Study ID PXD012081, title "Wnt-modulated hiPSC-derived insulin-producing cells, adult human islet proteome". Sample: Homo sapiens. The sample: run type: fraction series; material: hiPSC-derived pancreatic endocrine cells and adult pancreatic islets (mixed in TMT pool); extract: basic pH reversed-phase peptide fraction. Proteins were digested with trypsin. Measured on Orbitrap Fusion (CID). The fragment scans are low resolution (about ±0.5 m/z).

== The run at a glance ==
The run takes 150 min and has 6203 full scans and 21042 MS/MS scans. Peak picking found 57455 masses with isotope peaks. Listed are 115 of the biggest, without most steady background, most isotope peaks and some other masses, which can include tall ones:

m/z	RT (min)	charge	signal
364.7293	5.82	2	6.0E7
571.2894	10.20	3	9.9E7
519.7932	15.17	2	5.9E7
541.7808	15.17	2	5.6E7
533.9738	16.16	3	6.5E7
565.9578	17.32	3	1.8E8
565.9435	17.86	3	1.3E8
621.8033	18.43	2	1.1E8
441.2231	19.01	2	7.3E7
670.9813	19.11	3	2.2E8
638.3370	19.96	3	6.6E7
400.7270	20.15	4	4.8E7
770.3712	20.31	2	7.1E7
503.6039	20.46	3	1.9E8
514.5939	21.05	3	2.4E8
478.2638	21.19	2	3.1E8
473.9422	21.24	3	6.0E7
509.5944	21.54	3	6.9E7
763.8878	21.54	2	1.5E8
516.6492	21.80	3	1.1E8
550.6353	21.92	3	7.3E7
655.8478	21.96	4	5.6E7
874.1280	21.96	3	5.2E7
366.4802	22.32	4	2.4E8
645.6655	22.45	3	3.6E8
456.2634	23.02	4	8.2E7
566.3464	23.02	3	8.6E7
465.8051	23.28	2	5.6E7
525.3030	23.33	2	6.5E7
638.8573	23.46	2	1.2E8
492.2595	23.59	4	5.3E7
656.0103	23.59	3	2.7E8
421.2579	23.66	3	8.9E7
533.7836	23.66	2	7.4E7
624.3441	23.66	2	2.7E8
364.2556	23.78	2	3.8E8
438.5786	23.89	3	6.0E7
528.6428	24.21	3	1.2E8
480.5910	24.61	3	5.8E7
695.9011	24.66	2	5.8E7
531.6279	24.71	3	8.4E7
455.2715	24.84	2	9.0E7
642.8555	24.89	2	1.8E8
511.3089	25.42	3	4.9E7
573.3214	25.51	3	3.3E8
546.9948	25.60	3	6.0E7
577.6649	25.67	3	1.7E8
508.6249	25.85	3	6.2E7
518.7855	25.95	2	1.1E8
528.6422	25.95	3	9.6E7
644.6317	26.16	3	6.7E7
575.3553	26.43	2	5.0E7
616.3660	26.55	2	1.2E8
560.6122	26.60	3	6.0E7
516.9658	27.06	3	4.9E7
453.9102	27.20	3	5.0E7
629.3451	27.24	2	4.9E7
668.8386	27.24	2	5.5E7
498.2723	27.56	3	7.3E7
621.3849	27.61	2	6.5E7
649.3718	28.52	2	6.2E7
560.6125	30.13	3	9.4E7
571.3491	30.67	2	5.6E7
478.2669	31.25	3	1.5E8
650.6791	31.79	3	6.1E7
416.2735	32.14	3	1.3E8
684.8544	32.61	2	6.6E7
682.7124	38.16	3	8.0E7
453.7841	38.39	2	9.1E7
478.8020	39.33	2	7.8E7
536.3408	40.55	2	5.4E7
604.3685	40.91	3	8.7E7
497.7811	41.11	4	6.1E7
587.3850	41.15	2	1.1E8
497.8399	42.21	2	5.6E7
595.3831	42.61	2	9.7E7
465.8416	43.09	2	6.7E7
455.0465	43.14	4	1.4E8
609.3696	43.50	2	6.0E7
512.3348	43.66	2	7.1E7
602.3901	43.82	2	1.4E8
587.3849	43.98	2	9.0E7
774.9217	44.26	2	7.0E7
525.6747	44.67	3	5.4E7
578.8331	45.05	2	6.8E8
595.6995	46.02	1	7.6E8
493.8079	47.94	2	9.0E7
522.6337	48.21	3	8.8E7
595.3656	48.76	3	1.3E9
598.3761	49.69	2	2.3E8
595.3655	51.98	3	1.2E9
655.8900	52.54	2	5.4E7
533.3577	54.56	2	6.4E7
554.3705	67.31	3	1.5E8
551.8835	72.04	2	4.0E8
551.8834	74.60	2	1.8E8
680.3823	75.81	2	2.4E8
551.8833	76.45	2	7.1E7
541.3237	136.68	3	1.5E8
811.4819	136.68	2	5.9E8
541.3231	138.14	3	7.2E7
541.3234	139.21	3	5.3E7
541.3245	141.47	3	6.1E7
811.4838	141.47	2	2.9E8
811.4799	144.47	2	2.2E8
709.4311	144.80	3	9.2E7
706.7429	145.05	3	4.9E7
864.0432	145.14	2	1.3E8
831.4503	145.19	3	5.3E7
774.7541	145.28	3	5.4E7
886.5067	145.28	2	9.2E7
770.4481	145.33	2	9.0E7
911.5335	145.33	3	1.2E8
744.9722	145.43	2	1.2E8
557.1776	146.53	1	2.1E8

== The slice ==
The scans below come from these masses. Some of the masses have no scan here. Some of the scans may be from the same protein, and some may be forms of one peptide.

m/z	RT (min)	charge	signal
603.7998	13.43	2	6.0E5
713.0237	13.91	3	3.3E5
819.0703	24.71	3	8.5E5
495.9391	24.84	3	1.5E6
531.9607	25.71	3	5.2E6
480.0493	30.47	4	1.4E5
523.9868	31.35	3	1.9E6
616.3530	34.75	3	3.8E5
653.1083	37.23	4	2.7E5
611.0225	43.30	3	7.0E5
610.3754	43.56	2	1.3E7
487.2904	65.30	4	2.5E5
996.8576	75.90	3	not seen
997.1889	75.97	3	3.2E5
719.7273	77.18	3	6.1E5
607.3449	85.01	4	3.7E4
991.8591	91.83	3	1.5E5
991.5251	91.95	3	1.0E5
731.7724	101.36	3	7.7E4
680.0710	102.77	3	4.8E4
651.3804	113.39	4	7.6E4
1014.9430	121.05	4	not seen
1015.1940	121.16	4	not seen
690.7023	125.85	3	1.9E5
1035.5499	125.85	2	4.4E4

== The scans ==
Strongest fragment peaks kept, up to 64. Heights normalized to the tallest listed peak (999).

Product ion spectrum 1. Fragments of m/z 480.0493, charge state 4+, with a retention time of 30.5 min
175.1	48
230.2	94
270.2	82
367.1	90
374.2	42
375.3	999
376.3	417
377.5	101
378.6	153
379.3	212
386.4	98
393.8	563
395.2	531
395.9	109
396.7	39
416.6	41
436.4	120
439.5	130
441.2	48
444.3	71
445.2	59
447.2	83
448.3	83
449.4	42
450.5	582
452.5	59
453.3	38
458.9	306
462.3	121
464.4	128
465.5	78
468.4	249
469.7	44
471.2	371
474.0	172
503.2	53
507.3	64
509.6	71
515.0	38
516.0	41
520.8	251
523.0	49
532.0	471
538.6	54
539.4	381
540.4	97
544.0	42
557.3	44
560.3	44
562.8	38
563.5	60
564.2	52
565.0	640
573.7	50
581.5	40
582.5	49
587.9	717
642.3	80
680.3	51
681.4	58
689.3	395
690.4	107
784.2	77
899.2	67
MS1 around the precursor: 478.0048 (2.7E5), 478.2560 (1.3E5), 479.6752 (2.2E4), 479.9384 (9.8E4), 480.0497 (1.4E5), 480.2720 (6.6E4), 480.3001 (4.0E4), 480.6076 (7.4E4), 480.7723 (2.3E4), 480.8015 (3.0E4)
Matched peaks: 395.2 -> y4^2, 386.4 -> b3^2 +(tmt)-K(tmt)AL, 507.3 -> b5^2 +EL, 565.0 -> b6^2 +D
Shortlist:
  (tmt)-K(tmt)ALELDQERK(tmt)	near certain, 98%
From: Radixin (RDX, P35241)

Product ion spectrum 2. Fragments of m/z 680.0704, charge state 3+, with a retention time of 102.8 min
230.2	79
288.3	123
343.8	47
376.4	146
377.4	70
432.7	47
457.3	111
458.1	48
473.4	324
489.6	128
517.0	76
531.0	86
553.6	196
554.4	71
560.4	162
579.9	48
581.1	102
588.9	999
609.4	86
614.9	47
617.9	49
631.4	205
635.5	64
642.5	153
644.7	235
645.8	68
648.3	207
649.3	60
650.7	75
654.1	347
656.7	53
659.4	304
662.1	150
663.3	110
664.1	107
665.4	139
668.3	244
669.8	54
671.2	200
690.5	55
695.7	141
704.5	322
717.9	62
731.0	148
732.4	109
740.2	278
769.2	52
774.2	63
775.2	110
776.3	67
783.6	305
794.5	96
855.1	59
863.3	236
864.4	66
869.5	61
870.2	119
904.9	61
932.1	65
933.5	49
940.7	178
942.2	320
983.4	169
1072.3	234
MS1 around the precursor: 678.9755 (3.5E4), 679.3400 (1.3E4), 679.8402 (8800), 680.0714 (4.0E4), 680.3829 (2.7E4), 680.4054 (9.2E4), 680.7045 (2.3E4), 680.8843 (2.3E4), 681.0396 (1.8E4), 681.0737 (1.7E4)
Matched peaks: 376.4 -> y1 +K(tmt), 473.4 -> y2 +P, 560.4 -> y3 +S, 631.4 -> y4 +A, 732.4 -> y5 +T, 343.8 -> b2^2 +(tmt)-VK(tmt), 457.3 -> b4^2 +LN, 531.0 -> b5^2 +F, 654.1 -> b7^2 +DM, 704.5 -> b8^2 +T, 740.2 -> b9^2 +A, 783.6 -> b10^2 +S, 695.7 -> b8-H2O^2, 731.0 -> b9-H2O^2
Shortlist:
  (tmt)-VK(tmt)LNFDMTASPK(tmt)	near certain, 99%
From: MYND-type zinc finger-containing chromatin reader ZMYND8 (ZMYND8, Q9ULU4)

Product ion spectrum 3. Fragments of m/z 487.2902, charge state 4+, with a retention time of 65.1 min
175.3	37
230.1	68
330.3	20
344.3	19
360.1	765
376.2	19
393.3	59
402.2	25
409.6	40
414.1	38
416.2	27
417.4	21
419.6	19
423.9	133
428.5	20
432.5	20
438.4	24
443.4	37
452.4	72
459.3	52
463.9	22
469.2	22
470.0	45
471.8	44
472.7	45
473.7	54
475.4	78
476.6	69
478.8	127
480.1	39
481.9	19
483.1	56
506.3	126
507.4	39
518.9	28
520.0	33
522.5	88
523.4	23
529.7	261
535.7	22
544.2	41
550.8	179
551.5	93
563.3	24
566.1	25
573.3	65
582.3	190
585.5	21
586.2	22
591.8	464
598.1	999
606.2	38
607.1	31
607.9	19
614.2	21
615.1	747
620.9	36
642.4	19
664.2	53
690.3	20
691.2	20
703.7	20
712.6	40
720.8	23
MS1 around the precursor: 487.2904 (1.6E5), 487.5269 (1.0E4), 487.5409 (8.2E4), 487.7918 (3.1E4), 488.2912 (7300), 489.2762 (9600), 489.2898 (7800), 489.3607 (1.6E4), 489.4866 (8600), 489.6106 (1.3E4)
Matched peaks: 360.1 -> y3^2 +K(tmt)WR, 522.5 -> y6^2 +PLD, 550.8 -> y7^2 +G, 393.3 -> b1 +(tmt)-Y, 506.3 -> b2 +I, 423.9 -> b5^2 +PSR, 615.1 -> b9^2, 529.7 -> b10^3 +K(tmt), 591.8 -> b11^3 +W, 507.4 -> b2 isotope
Shortlist:
  (tmt)-YIPSRGPLDK(tmt)WR	near certain, 99%
From: Large ribosomal subunit protein uL16 (RPL10, P27635)

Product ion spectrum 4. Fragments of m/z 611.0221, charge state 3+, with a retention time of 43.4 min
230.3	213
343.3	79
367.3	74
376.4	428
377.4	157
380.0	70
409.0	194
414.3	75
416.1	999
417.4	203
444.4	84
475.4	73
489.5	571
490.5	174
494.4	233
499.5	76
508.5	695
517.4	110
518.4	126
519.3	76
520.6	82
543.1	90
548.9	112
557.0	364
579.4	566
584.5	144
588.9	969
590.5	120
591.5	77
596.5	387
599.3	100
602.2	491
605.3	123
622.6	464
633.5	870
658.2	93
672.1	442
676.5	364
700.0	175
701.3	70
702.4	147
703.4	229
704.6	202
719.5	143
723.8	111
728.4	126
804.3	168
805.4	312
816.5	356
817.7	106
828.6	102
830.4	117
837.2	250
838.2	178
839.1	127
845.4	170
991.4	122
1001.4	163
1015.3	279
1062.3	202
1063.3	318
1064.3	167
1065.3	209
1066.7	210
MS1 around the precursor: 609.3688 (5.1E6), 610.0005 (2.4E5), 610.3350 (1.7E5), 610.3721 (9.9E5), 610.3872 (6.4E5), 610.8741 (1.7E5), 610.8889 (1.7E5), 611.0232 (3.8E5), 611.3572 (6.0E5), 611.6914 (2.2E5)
Matched peaks: 376.4 -> y1 +K(tmt), 489.5 -> y2 +L, 719.5 -> y4 +MV, 816.5 -> y5 +P, 409.0 -> y5^2, 343.3 -> b1 +(tmt)-L, 830.4 -> b5, 416.1 -> b5^2, 444.4 -> b6^2 +G, 508.5 -> b7^2 +Q, 557.0 -> b8^2 +P, 622.6 -> b9^2 +M, 672.1 -> b10^2 +V, 728.4 -> b11^2 +L, 701.3 -> y4-H2O, 702.4 -> y4-NH3, 605.3 -> prec-H2O^3, 377.4 -> y1 isotope, 490.5 -> y2 isotope
Shortlist:
  (tmt)-LRSEDGQPMVLK(tmt)	near certain, 99%
From: Lysine-specific demethylase 3B (KDM3B, Q7LBC6)

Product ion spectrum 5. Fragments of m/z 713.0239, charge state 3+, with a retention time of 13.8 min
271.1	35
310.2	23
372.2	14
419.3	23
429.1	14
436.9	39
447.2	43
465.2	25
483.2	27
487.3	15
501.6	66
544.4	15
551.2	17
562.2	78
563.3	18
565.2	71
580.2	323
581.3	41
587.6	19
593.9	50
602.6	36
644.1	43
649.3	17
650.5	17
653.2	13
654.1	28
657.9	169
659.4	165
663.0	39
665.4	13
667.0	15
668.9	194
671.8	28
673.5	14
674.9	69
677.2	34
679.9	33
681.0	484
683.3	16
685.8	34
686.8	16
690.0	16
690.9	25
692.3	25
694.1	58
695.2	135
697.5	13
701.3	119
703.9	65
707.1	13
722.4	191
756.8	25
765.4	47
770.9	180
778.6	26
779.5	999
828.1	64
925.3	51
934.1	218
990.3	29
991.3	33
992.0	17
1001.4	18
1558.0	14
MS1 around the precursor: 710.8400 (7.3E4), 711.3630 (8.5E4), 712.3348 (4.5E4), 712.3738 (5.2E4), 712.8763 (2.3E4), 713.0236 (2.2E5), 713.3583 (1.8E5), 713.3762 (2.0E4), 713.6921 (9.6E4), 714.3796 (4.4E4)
Matched peaks: 271.1 -> y2 +HD, 483.2 -> y4 +PD, 580.2 -> y5 +P, 694.1 -> y6 +N, 436.9 -> b4^2, 593.9 -> b7^2 +EQG, 657.9 -> b8^2 +Q, 722.4 -> b9^2 +E, 779.5 -> b10^2 +N, 828.1 -> b11^2 +P, 934.1 -> b13^2 +PD, 668.9 -> b14^3 +H, 465.2 -> y4-H2O, 562.2 -> y5-H2O, 677.2 -> y6-NH3, 990.3 -> y9-H2O, 770.9 -> b10-NH3^2 or b10-H2O^2, 563.3 -> y5-H2O isotope, 581.3 -> y5 isotope
Shortlist:
  (tmt)-K(tmt)VGEEQGQENPPDHD	near certain, 99%
From: Lysine-specific demethylase 3B (KDM3B, Q7LBC6)

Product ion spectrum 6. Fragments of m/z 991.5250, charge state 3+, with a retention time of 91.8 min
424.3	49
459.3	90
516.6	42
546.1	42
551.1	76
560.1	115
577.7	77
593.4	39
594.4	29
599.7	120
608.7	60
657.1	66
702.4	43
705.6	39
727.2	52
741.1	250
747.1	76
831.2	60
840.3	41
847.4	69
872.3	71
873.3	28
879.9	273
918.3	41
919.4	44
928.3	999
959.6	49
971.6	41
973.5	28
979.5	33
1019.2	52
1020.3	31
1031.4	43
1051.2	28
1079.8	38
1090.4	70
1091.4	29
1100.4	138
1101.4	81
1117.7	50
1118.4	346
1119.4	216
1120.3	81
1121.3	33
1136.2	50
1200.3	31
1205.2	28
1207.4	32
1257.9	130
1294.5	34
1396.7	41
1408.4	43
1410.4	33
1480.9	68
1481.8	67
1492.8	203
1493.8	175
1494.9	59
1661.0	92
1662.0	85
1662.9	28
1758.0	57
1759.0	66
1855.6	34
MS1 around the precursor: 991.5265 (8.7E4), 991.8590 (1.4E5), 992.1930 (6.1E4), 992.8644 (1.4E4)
Matched peaks: 459.3 -> y4, 702.4 -> y6 +QD, 872.3 -> y8 +GL, 1294.5 -> y12, 1492.8 -> y14 +PT, 747.1 -> y14^2, 1758.0 -> y17 +PPA, 879.9 -> y17^2, 928.3 -> y18^2 +P, 971.6 -> y19^2 +S, 847.4 -> b3 +(tmt)-MK(tmt)E, 424.3 -> b3^2, 1118.4 -> b6 +PSS, 560.1 -> b6^2, 705.6 -> b9^2 +PPP, 1480.9 -> b10 +A, 741.1 -> b10^2, 1051.2 -> b16^2, 1079.8 -> b17^2 +G, 1136.2 -> b18^2 +L, 1200.3 -> b19^2 +Q, 1257.9 -> b20^2 +D, 1661.0 -> y16 or b12-H2O, 873.3 -> y8 isotope, 1119.4 -> b6 isotope, 1481.8 -> b10 isotope, 1493.8 -> y14 isotope, 1759.0 -> y17 isotope
Shortlist:
  (tmt)-MK(tmt)EPSSPPPAPTSSTFGLQDGNLR	near certain, 99%
From: MICOS complex subunit MIC25 (CHCHD6, Q9BRQ6)

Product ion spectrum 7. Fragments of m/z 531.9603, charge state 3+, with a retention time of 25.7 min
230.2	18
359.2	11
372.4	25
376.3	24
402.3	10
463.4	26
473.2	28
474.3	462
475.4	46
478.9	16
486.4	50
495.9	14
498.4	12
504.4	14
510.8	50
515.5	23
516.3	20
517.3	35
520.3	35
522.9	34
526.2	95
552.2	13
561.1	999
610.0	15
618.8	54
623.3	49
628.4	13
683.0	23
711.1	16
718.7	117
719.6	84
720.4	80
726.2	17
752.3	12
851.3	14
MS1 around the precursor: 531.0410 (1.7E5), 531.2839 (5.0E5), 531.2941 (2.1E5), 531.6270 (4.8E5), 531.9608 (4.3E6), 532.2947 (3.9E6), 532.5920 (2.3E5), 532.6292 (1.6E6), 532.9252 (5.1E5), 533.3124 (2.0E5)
Matched peaks: 376.3 -> y1 +K(tmt), 463.4 -> y2 +S, 623.3 -> y3 +C(cam), 561.1 -> y7^2, 474.3 -> b2 +(tmt)-ED, 372.4 -> b4^2 +LR, 486.4 -> b6^2 +VE, 526.2 -> prec-H2O^3, 475.4 -> b2 isotope
Shortlist:
  (tmt)-EDLRVEC(cam)SK(tmt)	near certain, 99%
From: 17S U2 SnRNP complex component HTATSF1 (HTATSF1, O43719)

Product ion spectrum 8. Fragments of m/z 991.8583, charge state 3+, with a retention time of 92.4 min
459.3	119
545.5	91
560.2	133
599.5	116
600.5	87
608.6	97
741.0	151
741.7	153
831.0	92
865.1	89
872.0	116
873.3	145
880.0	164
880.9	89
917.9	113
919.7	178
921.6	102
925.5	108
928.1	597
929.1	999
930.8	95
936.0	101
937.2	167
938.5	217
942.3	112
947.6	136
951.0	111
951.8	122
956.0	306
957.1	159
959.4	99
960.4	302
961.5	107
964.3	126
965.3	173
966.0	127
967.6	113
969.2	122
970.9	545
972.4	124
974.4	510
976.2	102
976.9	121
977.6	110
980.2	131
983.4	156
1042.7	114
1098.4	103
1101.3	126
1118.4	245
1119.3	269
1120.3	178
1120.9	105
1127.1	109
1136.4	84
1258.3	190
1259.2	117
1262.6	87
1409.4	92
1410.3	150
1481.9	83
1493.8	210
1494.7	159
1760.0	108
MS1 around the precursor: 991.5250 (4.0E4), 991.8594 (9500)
Matched peaks: 459.3 -> y4, 928.1 -> y18^2, 608.6 -> b7^2, 741.0 -> b10^2 +PPA, 1136.4 -> b18^2, 1127.1 -> b18-H2O^2, 831.0 -> y16^2 or b12-H2O^2
Shortlist:
  (tmt)-MK(tmt)EPSSPPPAPTSSTFGLQDGNLR at M+1	toss-up, 50%
  (tmt)-MK(tmt)EPSSPPPAPTSSTFGLQ(deam)DGNLR	long shot, 10%
The 1 Da shift has two readings: isotope or deamidation.
From: MICOS complex subunit MIC25 (CHCHD6, Q9BRQ6), if the peptide is right

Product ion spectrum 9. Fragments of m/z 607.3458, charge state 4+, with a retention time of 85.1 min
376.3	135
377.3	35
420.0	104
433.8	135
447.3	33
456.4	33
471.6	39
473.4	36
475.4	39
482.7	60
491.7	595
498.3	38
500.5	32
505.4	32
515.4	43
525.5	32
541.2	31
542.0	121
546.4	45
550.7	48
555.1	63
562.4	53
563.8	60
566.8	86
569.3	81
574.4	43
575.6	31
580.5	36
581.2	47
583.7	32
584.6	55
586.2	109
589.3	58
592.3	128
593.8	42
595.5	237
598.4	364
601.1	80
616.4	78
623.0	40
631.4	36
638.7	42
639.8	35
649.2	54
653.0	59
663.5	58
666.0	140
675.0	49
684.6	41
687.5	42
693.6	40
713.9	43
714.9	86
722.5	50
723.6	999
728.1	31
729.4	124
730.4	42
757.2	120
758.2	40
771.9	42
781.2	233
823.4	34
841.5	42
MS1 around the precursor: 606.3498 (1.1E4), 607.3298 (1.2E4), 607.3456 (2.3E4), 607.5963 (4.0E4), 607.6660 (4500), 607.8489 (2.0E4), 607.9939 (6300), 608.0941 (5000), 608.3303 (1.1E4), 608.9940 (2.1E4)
Matched peaks: 376.3 -> y1 +K(tmt), 562.4 -> y2 +W, 723.6 -> y8^2, 781.2 -> y9^2 +D, 566.8 -> y10^3 +H, 456.4 -> b2 +(tmt)-LL, 616.4 -> b3 +C(cam), 729.4 -> b4 +L, 433.8 -> b5^2 +H, 491.7 -> b6^2 +D, 666.0 -> y7-H2O^2, 598.4 -> b3-H2O, 377.3 -> y1 isotope, 730.4 -> b4 isotope
Shortlist:
  (tmt)-LLC(cam)LHDPSNK(tmt)NNWK(tmt)	near certain, 99%
From: Lysine-specific demethylase 3B (KDM3B, Q7LBC6)

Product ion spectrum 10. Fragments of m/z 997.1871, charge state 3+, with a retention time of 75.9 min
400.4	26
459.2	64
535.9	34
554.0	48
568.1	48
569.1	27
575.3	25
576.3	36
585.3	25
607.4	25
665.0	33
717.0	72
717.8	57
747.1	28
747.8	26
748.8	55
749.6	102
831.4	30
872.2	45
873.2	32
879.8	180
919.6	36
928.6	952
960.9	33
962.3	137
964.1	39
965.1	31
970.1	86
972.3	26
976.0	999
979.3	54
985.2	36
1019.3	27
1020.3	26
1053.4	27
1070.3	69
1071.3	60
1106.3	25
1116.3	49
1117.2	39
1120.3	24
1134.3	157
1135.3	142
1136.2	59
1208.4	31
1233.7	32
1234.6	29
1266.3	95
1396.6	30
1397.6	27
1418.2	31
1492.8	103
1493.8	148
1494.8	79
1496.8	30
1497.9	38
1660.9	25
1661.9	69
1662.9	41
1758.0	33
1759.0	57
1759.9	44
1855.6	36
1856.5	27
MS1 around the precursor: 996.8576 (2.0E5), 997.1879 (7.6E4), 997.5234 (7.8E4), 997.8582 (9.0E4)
Matched peaks: 459.2 -> y4, 1396.6 -> y13, 1493.8 -> y14 +P, 1661.9 -> y16 +PA, 831.4 -> y16^2, 1759.0 -> y17 +P, 879.8 -> y17^2, 928.6 -> y18^2 +P, 972.3 -> y19^2 +S, 1134.3 -> b6, 568.1 -> b6^2, 665.0 -> b8^2 +PP, 1496.8 -> b10 +PA, 1266.3 -> b20^2, 1135.3 -> b6 isotope, 1397.6 -> y13 isotope, 1494.8 -> y14 isotope, 1662.9 -> y16 isotope, 1759.9 -> y17 isotope
Shortlist:
  (tmt)-M(ox)K(tmt)EPSSPPPAPTSSTFGLQ(deam)DGNLR	toss-up, 45%
  (tmt)-M(ox)K(tmt)EPSSPPPAPTSSTFGLQDGN(deam)LR	long shot, 20%
  (tmt)-MK(tmt)EP(ox)SSPPPAPTSSTFGLQ(deam)DGNLR	long shot, 10%
Same sequence; the site is what is uncertain.
From: MICOS complex subunit MIC25 (CHCHD6, Q9BRQ6), if the peptide is right

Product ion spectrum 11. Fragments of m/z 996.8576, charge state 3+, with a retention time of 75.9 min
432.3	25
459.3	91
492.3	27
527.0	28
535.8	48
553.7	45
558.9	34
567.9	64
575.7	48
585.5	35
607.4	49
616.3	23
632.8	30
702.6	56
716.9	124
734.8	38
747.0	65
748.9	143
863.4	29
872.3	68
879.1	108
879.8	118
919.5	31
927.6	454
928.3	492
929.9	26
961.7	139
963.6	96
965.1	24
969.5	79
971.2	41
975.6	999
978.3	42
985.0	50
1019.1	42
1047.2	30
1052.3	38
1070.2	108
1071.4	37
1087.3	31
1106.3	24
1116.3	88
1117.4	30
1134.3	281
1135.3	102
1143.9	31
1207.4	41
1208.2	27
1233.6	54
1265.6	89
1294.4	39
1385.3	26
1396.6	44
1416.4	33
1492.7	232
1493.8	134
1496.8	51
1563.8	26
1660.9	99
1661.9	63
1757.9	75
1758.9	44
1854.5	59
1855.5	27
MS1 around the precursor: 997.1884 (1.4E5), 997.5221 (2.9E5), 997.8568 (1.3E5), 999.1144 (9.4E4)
Relative to scan 6, the neutral mass is about 16.00 Da heavier. Shared peaks include scan 6's y4, y8, y14, y14^2, y17, y17^2 and y18^2. Moved by the same mass, divided by the ion's charge: scan 6's b3 to 863.4, b3^2 to 432.3, b6^2 to 567.9, b10 to 1496.8, b10^2 to 748.9.
Matched peaks: 459.3 -> y4, 872.3 -> y8, 1492.7 -> y14, 747.0 -> y14^2, 1563.8 -> y15 +A, 1660.9 -> y16 +P, 1757.9 -> y17 +P, 879.8 -> y17^2, 928.3 -> y18^2 +P, 863.4 -> b3 +(tmt)-M(ox)K(tmt)E, 432.3 -> b3^2, 567.9 -> b6^2 +PSS, 616.3 -> b7^2 +P, 1496.8 -> b10 +PPA, 748.9 -> b10^2, 1265.6 -> b20^2, 1493.8 -> y14 isotope, 1661.9 -> y16 isotope, 1758.9 -> y17 isotope
Shortlist:
  (tmt)-M(ox)K(tmt)EPSSPPPAPTSSTFGLQDGNLR	near certain, 99%
From: MICOS complex subunit MIC25 (CHCHD6, Q9BRQ6)

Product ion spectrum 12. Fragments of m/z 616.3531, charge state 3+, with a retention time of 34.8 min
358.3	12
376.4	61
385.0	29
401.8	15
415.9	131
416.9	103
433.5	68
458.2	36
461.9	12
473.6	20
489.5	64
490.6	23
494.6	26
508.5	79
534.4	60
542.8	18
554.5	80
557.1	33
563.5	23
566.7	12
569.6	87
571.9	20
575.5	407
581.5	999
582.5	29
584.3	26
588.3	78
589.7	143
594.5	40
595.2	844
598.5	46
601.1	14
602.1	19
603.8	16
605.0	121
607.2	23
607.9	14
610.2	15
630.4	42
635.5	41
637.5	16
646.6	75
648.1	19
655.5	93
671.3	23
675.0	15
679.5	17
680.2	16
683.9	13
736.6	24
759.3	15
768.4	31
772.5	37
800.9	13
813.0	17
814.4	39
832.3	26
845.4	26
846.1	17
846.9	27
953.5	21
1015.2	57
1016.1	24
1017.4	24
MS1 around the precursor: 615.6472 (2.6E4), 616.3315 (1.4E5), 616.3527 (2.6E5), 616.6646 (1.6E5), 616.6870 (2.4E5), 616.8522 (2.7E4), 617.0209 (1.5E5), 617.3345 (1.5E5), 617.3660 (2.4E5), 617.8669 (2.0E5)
Compared with scan 4, this peptide measures about 15.99 Da heavier. The peaks in common include that scan's b5^2, b7^2, y1 and y2. Moved by the same mass, divided by the ion's charge: scan 4's b9^2 to 630.4, b11^2 to 736.6.
Matched peaks: 376.4 -> y1 +K(tmt), 489.5 -> y2 +L, 588.3 -> y3 +V, 415.9 -> b5^2, 508.5 -> b7^2 +GQ, 630.4 -> b9^2 +PM(ox), 736.6 -> b11^2 +VL, 490.6 -> y2 isotope
Shortlist:
  (tmt)-LRSEDGQPM(ox)VLK(tmt)	very likely, 90%
From: Lysine-specific demethylase 3B (KDM3B, Q7LBC6)

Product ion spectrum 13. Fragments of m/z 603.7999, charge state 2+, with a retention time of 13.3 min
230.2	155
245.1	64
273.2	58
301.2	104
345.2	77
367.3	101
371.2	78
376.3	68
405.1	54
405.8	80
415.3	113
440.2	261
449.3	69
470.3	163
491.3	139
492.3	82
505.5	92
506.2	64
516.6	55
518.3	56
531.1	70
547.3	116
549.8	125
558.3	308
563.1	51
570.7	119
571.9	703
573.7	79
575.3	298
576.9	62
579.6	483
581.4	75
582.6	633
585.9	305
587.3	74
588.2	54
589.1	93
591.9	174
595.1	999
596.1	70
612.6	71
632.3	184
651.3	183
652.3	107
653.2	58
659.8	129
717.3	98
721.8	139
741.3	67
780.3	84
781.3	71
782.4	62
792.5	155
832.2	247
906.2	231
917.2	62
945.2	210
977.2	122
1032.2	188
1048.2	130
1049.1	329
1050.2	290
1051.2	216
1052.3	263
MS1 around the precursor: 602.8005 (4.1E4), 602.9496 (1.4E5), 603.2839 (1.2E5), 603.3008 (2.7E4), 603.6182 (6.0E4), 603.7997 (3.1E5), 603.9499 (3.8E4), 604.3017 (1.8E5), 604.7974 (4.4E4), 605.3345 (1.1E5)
Matched peaks: 632.3 -> y5, 906.2 -> y7 +NC(cam), 301.2 -> b1 +(tmt)-A, 415.3 -> b2 +N, 575.3 -> b3 +C(cam), 832.2 -> b5 +PC(cam), 945.2 -> b6 +I, 1032.2 -> b7 +S, 245.1 -> y2-NH3, 558.3 -> b3-NH3, 273.2 -> a1, 547.3 -> a3, 595.1 -> prec-H2O^2
Shortlist:
  (tmt)-ANC(cam)PC(cam)ISR	near certain, 99%
From: Lysine-specific demethylase 3B (KDM3B, Q7LBC6)

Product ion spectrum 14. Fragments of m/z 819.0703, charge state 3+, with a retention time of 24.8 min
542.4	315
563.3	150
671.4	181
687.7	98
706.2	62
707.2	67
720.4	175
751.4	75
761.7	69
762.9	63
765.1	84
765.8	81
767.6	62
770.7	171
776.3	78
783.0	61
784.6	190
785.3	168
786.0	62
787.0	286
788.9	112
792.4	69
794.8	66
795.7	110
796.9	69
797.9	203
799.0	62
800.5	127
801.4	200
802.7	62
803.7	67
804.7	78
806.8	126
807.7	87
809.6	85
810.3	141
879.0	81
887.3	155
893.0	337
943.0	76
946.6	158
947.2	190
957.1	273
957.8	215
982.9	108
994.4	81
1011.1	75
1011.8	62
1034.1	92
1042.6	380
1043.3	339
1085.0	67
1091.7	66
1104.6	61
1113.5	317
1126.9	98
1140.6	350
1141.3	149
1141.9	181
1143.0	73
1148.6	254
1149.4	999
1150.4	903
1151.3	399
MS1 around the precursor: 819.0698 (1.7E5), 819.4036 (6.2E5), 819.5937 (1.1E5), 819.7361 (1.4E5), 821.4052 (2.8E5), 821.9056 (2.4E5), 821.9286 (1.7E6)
Matched peaks: 542.4 -> y5, 671.4 -> y6 +E, 800.5 -> y7 +E, 887.3 -> y8 +S, 687.7 -> y10^2 +K(tmt)E, 751.4 -> y11^2 +Q, 947.2 -> y15^2, 1085.0 -> y17^2 +FE, 563.3 -> b3 +(tmt)-GFE, 707.2 -> b5 +GS, 720.4 -> b9^2, 785.3 -> b10^2 +E, 893.0 -> b12^2 +SE, 957.8 -> b13^2 +E, 1043.3 -> b15^2 +GN, 1091.7 -> b16^2 +P, 1141.3 -> b17^2 +V, 1034.1 -> b15-H2O^2
Shortlist:
  (tmt)-GFEGSC(cam)SQK(tmt)ESEEGNPVR	near certain, 99%
From: 17S U2 SnRNP complex component HTATSF1 (HTATSF1, O43719)

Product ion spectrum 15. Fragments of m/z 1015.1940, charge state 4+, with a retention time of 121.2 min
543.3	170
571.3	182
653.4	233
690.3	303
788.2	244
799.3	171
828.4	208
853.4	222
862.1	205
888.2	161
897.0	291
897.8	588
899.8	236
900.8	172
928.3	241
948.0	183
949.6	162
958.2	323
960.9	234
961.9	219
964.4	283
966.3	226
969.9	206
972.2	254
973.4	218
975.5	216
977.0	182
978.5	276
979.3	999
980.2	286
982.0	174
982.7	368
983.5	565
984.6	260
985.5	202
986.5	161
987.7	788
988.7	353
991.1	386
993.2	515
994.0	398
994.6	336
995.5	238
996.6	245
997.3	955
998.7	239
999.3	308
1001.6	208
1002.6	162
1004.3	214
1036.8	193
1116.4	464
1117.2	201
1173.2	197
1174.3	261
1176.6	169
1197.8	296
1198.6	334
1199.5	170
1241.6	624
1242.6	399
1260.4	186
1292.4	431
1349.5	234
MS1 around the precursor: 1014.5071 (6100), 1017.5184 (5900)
Matched peaks: 979.3 -> y13^2, 1036.8 -> y14^2 +D, 1116.4 -> y15^2 +C(cam), 799.3 -> y16^3 +Y, 1241.6 -> y17^2 +S, 828.4 -> y17^3, 1292.4 -> y18^2 +T, 1349.5 -> y19^2 +N, 543.3 -> b3 +(tmt)-EAI, 690.3 -> b4 +F, 853.4 -> b5 +Y, 993.2 -> b13^2, 1260.4 -> b17^2
Shortlist:
  (tmt)-EAIFYC(cam)C(cam)WNTSYC(cam)DYPC(cam)QQAHWPEHM(ox)K(tmt) at M+2	toss-up, 55%
  (tmt)-EAIFYC(cam)C(cam)WNTSYC(cam)DYPC(cam)QQ(deam)AHWPEHM(ox)K(tmt) at M+1	long shot, 10%
  (tmt)-EAIFYC(cam)C(cam)WNTSYC(cam)DYPC(cam)Q(deam)QAHWPEHM(ox)K(tmt) at M+1	long shot, 10%
The 1 Da shift has two readings: isotope or deamidation.
From: MYND-type zinc finger-containing chromatin reader ZMYND8 (ZMYND8, Q9ULU4), if the peptide is right

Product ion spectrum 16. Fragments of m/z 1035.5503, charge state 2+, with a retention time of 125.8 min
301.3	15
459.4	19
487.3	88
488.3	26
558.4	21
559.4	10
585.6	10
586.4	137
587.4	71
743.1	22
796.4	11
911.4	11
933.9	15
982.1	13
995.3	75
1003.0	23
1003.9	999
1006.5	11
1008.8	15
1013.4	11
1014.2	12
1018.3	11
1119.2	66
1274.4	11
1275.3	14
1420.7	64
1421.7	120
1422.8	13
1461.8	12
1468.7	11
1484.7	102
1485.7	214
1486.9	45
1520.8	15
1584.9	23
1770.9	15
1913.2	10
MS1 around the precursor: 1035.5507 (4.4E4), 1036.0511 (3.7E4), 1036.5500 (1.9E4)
Matched peaks: 1484.7 -> y10, 743.1 -> y10^2, 301.3 -> b1 +(tmt)-A, 487.3 -> b2 +W, 586.4 -> b3 +V, 558.4 -> a3, 488.3 -> b2 isotope, 587.4 -> b3 isotope
Shortlist:
  (tmt)-AWVPINNC(cam)YLM(ox)SK(tmt)	very likely, 90%
From: MYND-type zinc finger-containing chromatin reader ZMYND8 (ZMYND8, Q9ULU4)

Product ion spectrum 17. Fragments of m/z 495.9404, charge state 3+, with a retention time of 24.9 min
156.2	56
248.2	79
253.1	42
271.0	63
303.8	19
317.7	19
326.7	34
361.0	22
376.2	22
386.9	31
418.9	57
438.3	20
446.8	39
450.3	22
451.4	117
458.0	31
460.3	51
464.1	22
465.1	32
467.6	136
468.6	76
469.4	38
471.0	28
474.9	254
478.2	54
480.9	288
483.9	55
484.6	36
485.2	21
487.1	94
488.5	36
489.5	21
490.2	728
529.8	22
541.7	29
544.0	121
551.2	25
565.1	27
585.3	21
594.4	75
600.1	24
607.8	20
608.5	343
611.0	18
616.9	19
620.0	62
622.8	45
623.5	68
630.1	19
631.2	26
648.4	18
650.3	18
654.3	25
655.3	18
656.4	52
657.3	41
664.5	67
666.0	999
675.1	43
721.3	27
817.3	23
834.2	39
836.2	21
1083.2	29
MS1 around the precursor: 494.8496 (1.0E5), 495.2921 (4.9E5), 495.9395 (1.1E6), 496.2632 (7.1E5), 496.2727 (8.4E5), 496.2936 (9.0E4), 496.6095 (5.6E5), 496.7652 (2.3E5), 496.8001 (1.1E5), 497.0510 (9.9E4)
Matched peaks: 650.3 -> y5, 721.3 -> y6 +A, 418.9 -> b6^2, 656.4 -> b10^2, 490.2 -> prec-H2O^3
Shortlist:
  (tmt)-AIHTLAVM(ox)NDR	near certain, 98%
From: Kelch-like protein 14 (KLHL14, Q9P2G3)

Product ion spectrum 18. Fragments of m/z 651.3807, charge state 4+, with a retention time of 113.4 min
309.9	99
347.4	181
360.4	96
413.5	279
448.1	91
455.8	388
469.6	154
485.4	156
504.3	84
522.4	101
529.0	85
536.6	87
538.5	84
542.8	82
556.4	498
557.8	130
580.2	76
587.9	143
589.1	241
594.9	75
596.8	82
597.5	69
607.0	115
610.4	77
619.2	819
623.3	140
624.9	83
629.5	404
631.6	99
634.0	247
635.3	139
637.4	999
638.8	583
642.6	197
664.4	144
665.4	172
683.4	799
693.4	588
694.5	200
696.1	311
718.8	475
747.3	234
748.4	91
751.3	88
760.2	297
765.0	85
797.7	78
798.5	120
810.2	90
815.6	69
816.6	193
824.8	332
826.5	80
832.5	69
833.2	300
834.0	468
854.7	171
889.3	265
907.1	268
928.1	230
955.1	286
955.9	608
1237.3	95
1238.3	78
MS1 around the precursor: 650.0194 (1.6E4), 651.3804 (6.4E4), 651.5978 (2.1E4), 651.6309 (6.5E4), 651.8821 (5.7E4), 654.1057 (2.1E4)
Matched peaks: 522.4 -> y4, 589.1 -> y8^2, 638.8 -> y9^2 +V, 696.1 -> y10^2 +D, 760.2 -> y11^2 +Q, 833.2 -> y12^2 +F, 907.1 -> y13^2 +F, 955.9 -> y14^2 +P, 637.4 -> y14^3, 683.4 -> y15^3 +H, 485.4 -> b3 +(tmt)-AAL, 556.4 -> b4 +A, 693.4 -> b5 +H, 347.4 -> b5^2, 469.6 -> b7^2 +PF, 542.8 -> b8^2 +F, 607.0 -> b9^2 +Q, 664.4 -> b10^2 +D, 504.3 -> y4-H2O, 665.4 -> a5, 538.5 -> y7^2 or b4-H2O, 629.5 -> b13^3 or y9-H2O^2, 694.5 -> b5 isotope
Shortlist:
  (tmt)-AALAHPFFQDVTK(tmt)PVPHLR	near certain, 99%
From: Cyclin-dependent kinase 2 (CDK2, P24941)

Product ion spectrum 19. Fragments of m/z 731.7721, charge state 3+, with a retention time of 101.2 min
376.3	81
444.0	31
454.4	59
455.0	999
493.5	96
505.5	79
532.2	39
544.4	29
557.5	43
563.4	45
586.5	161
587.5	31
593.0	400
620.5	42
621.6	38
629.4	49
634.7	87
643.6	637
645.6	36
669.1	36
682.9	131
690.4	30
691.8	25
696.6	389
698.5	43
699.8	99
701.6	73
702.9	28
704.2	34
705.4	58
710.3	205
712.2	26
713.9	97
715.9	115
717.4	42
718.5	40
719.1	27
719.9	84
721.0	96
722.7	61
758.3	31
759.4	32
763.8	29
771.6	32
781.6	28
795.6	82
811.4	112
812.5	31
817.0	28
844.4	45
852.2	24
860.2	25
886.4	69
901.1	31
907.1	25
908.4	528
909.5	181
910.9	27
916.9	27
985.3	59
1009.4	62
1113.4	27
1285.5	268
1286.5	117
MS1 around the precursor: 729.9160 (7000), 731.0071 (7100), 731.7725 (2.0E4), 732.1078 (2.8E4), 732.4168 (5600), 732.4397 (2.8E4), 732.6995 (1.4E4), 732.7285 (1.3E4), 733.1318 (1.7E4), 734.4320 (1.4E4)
Matched peaks: 376.3 -> y1 +K(tmt), 586.5 -> y3 +PI, 811.4 -> y5 +PQ, 908.4 -> y6 +P, 455.0 -> y6^2, 1009.4 -> y7 +T, 544.4 -> b3 +(tmt)-NTV, 758.3 -> b5 +TL, 886.4 -> b6 +Q, 985.3 -> b7 +V, 1113.4 -> b8 +Q, 593.0 -> b9^2 +A, 1285.5 -> b10 +T, 643.6 -> b10^2, 691.8 -> b11^2 +P, 682.9 -> b11-H2O^2, 795.6 -> b13-H2O^2, 634.7 -> b10-H2O^2 or b10-NH3^2, 587.5 -> y3 isotope, 812.5 -> y5 isotope, 1286.5 -> b10 isotope
Shortlist:
  (tmt)-NTVTLQVQATPPQPIK(tmt)	near certain, 99%
From: Isoform 2 of PHD finger protein 21A (PHF21A, Q96BD5-2)

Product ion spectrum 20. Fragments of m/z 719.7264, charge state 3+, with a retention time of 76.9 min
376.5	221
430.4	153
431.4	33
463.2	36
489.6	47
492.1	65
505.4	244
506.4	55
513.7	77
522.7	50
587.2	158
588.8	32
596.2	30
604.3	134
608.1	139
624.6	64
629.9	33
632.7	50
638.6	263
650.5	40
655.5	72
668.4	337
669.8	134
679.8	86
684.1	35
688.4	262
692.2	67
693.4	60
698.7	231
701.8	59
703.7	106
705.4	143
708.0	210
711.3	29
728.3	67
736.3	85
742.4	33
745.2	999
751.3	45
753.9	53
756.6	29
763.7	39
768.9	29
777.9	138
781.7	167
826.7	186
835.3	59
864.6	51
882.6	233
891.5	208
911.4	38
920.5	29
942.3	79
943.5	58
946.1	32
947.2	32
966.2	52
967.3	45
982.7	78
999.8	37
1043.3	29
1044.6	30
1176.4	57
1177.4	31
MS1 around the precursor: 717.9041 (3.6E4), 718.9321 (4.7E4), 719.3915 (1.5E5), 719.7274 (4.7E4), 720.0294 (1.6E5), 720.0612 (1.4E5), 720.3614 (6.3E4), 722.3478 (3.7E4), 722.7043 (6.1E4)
Matched peaks: 376.5 -> y1 +K(tmt), 505.4 -> y2 +E, 668.4 -> y3 +Y, 781.7 -> y4 +L, 608.1 -> y8^2, 708.0 -> y10^2 +SL, 430.4 -> b2 +(tmt)-TV, 655.5 -> b4 +PQ, 624.6 -> b10^2, 688.4 -> b11^2 +Q, 745.2 -> b12^2 +L, 826.7 -> b13^2 +Y, 650.5 -> y3-H2O, 638.6 -> b4-NH3, 587.2 -> b9-H2O^2, 736.3 -> b12-H2O^2, 431.4 -> b2 isotope, 506.4 -> y2 isotope
Shortlist:
  (tmt)-TVPQSSLTM(ox)GQLYEK(tmt) at M+1	likely, 65%
  (tmt)-TVPQ(deam)SSLTM(ox)GQLYEK(tmt)	long shot, 10%
  (tmt)-TVPQSSLTM(ox)GQ(deam)LYEK(tmt)	long shot, 5%
From: Gamma-aminobutyric acid receptor-associated protein-like 2 (GABARAPL2, P60520)

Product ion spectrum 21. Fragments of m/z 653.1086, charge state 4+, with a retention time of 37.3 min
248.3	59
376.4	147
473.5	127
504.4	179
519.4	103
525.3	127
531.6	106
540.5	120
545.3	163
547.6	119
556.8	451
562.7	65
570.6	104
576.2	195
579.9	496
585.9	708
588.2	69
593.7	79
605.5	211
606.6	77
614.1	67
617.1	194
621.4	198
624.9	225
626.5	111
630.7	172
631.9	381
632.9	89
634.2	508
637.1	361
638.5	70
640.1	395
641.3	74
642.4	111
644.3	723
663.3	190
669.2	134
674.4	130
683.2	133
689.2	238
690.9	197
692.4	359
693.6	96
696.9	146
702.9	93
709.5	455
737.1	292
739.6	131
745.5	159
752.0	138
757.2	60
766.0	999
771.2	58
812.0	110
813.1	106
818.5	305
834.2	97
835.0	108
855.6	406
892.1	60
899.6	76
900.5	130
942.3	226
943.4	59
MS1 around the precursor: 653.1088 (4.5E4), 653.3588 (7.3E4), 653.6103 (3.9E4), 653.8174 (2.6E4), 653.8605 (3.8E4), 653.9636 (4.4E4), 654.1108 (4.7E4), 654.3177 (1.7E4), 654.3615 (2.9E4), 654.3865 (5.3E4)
Matched peaks: 376.4 -> y1 +K(tmt), 504.4 -> y2 +Q, 605.5 -> y3 +T, 692.4 -> y4 +S, 855.6 -> y5 +Y, 540.5 -> y7^2 +HS, 545.3 -> b3 +(tmt)-LSD, 617.1 -> b7^2, 709.5 -> b9^2 +NA, 766.0 -> b10^2 +L, 556.8 -> b11^3 +H, 585.9 -> b12^3 +S, 640.1 -> b13^3 +Y, 689.2 -> y14^3 or y10^2, 606.6 -> y3 isotope, 693.6 -> y4 isotope
Shortlist:
  (tmt)-LSDSNK(tmt)ENALHSYSTQK(tmt)	near certain, 99%
From: TRIO and F-actin-binding protein (TRIOBP, Q9H2D6)

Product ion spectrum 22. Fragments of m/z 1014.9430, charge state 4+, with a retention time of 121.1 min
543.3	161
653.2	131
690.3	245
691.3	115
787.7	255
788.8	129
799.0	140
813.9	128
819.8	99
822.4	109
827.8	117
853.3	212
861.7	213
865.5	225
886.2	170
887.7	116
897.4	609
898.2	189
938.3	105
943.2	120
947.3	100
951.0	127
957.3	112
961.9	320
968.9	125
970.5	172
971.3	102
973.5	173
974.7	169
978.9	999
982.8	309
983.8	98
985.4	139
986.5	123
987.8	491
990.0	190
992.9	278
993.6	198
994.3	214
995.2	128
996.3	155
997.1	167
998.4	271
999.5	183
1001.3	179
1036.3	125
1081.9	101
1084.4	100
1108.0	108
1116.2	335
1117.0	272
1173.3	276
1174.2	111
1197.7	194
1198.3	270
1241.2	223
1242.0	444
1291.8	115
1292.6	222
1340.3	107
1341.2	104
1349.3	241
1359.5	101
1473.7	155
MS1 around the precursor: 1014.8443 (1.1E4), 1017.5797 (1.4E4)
Matched peaks: 886.2 -> y5, 897.4 -> y12^2, 978.9 -> y13^2 +Y, 1036.3 -> y14^2 +D, 1116.2 -> y15^2 +C(cam), 1198.3 -> y16^2 +Y, 1242.0 -> y17^2 +S, 1349.3 -> y19^2 +NT, 961.9 -> y20^3 +W, 543.3 -> b3 +(tmt)-EAI, 690.3 -> b4 +F, 853.3 -> b5 +Y, 1173.3 -> b7 +C(cam)C(cam), 1359.5 -> b8 +W, 1473.7 -> b9 +N, 992.9 -> b13^2, 691.3 -> b4 isotope, 1174.2 -> b7 isotope
Shortlist:
  (tmt)-EAIFYC(cam)C(cam)WNTSYC(cam)DYPC(cam)QQAHWPEHM(ox)K(tmt) at M+1	very likely, 90%
From: MYND-type zinc finger-containing chromatin reader ZMYND8 (ZMYND8, Q9ULU4)

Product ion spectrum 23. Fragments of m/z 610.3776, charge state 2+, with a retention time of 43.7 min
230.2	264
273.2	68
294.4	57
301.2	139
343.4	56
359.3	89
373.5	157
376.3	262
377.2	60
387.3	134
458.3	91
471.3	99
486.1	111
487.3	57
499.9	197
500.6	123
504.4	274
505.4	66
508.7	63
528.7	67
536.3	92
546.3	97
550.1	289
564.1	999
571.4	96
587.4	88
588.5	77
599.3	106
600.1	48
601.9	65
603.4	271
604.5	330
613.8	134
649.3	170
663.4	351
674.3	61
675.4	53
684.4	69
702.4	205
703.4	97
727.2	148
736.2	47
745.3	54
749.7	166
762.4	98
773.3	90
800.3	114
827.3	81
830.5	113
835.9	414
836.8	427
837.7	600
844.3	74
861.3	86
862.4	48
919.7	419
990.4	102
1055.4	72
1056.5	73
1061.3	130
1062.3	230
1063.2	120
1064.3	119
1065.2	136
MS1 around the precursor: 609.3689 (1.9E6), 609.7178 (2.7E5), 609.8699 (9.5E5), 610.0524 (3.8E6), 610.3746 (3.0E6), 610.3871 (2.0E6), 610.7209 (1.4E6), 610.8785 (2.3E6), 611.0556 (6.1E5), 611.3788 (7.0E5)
Matched peaks: 376.3 -> y1 +K(tmt), 546.3 -> y3 +AV, 919.7 -> y6 +PFE, 301.2 -> b1 +(tmt)-A, 674.3 -> b4 +PFE, 745.3 -> b5 +A, 359.3 -> y1-NH3, 458.3 -> y2-NH3, 273.2 -> a1, 377.2 -> y1 isotope
Shortlist:
  (tmt)-APFEAVK(tmt)	likely, 65%
From: Lysine-specific demethylase 3B (KDM3B, Q7LBC6), if the peptide is right

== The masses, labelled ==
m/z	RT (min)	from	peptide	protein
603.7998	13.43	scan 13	(tmt)-ANC(cam)PC(cam)ISR	KDM3B
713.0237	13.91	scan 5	(tmt)-K(tmt)VGEEQGQENPPDHD	KDM3B
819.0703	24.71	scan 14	(tmt)-GFEGSC(cam)SQK(tmt)ESEEGNPVR	HTATSF1
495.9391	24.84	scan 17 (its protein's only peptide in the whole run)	(tmt)-AIHTLAVM(ox)NDR	KLHL14 (rests on one peptide)
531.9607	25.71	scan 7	(tmt)-EDLRVEC(cam)SK(tmt)	HTATSF1
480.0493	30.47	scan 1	(tmt)-K(tmt)ALELDQERK(tmt)	RDX
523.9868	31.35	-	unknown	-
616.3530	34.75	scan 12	(tmt)-LRSEDGQPM(ox)VLK(tmt)	KDM3B
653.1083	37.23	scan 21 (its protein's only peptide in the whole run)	(tmt)-LSDSNK(tmt)ENALHSYSTQK(tmt)	TRIOBP (rests on one peptide)
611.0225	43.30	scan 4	(tmt)-LRSEDGQPMVLK(tmt)	KDM3B
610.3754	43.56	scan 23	(tmt)-APFEAVK(tmt) (uncertain)	KDM3B, if the peptide is right
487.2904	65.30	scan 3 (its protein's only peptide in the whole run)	(tmt)-YIPSRGPLDK(tmt)WR	RPL10 (rests on one peptide)
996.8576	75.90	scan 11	(tmt)-M(ox)K(tmt)EPSSPPPAPTSSTFGLQDGNLR	CHCHD6
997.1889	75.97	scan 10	(tmt)-M(ox)K(tmt)EPSSPPPAPTSSTFGLQ(deam)DGNLR (only a guess)	CHCHD6, if the peptide is right
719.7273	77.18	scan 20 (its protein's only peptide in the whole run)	(tmt)-TVPQSSLTM(ox)GQLYEK(tmt) at M+1 (modification uncertain)	GABARAPL2 (rests on one peptide)
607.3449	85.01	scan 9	(tmt)-LLC(cam)LHDPSNK(tmt)NNWK(tmt)	KDM3B
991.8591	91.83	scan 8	(tmt)-MK(tmt)EPSSPPPAPTSSTFGLQDGNLR at M+1 (uncertain)	CHCHD6, if the peptide is right
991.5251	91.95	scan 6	(tmt)-MK(tmt)EPSSPPPAPTSSTFGLQDGNLR	CHCHD6
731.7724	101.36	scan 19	(tmt)-NTVTLQVQATPPQPIK(tmt)	PHF21A
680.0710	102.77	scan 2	(tmt)-VK(tmt)LNFDMTASPK(tmt)	ZMYND8
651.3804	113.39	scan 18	(tmt)-AALAHPFFQDVTK(tmt)PVPHLR	CDK2
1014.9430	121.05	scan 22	(tmt)-EAIFYC(cam)C(cam)WNTSYC(cam)DYPC(cam)QQAHWPEHM(ox)K(tmt) at M+1	ZMYND8
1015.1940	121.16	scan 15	(tmt)-EAIFYC(cam)C(cam)WNTSYC(cam)DYPC(cam)QQAHWPEHM(ox)K(tmt) at M+2 (uncertain)	ZMYND8, if the peptide is right
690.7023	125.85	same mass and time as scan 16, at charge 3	(tmt)-AWVPINNC(cam)YLM(ox)SK(tmt)	ZMYND8
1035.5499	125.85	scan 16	(tmt)-AWVPINNC(cam)YLM(ox)SK(tmt)	ZMYND8

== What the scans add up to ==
- Scans 2, 16 and 22: 3 peptides of MYND-type zinc finger-containing chromatin reader ZMYND8 (ZMYND8, Q9ULU4). These scans cover residues 314-326, 397-408 and 1034-1060 of its 1186 residues. Scan 15 may belong here too.
- Scans 4, 5, 9, 12 and 13: 4 peptides of Lysine-specific demethylase 3B (KDM3B, Q7LBC6). These scans cover residues 1122-1129, 1390-1403, 1473-1484 and 1631-1645 of its 1761 residues. Scan 23 may belong here too.
- Scans 7 and 14: 2 peptides of 17S U2 SnRNP complex component HTATSF1 (HTATSF1, O43719). These scans cover residues 289-297 and 475-492 of its 755 residues.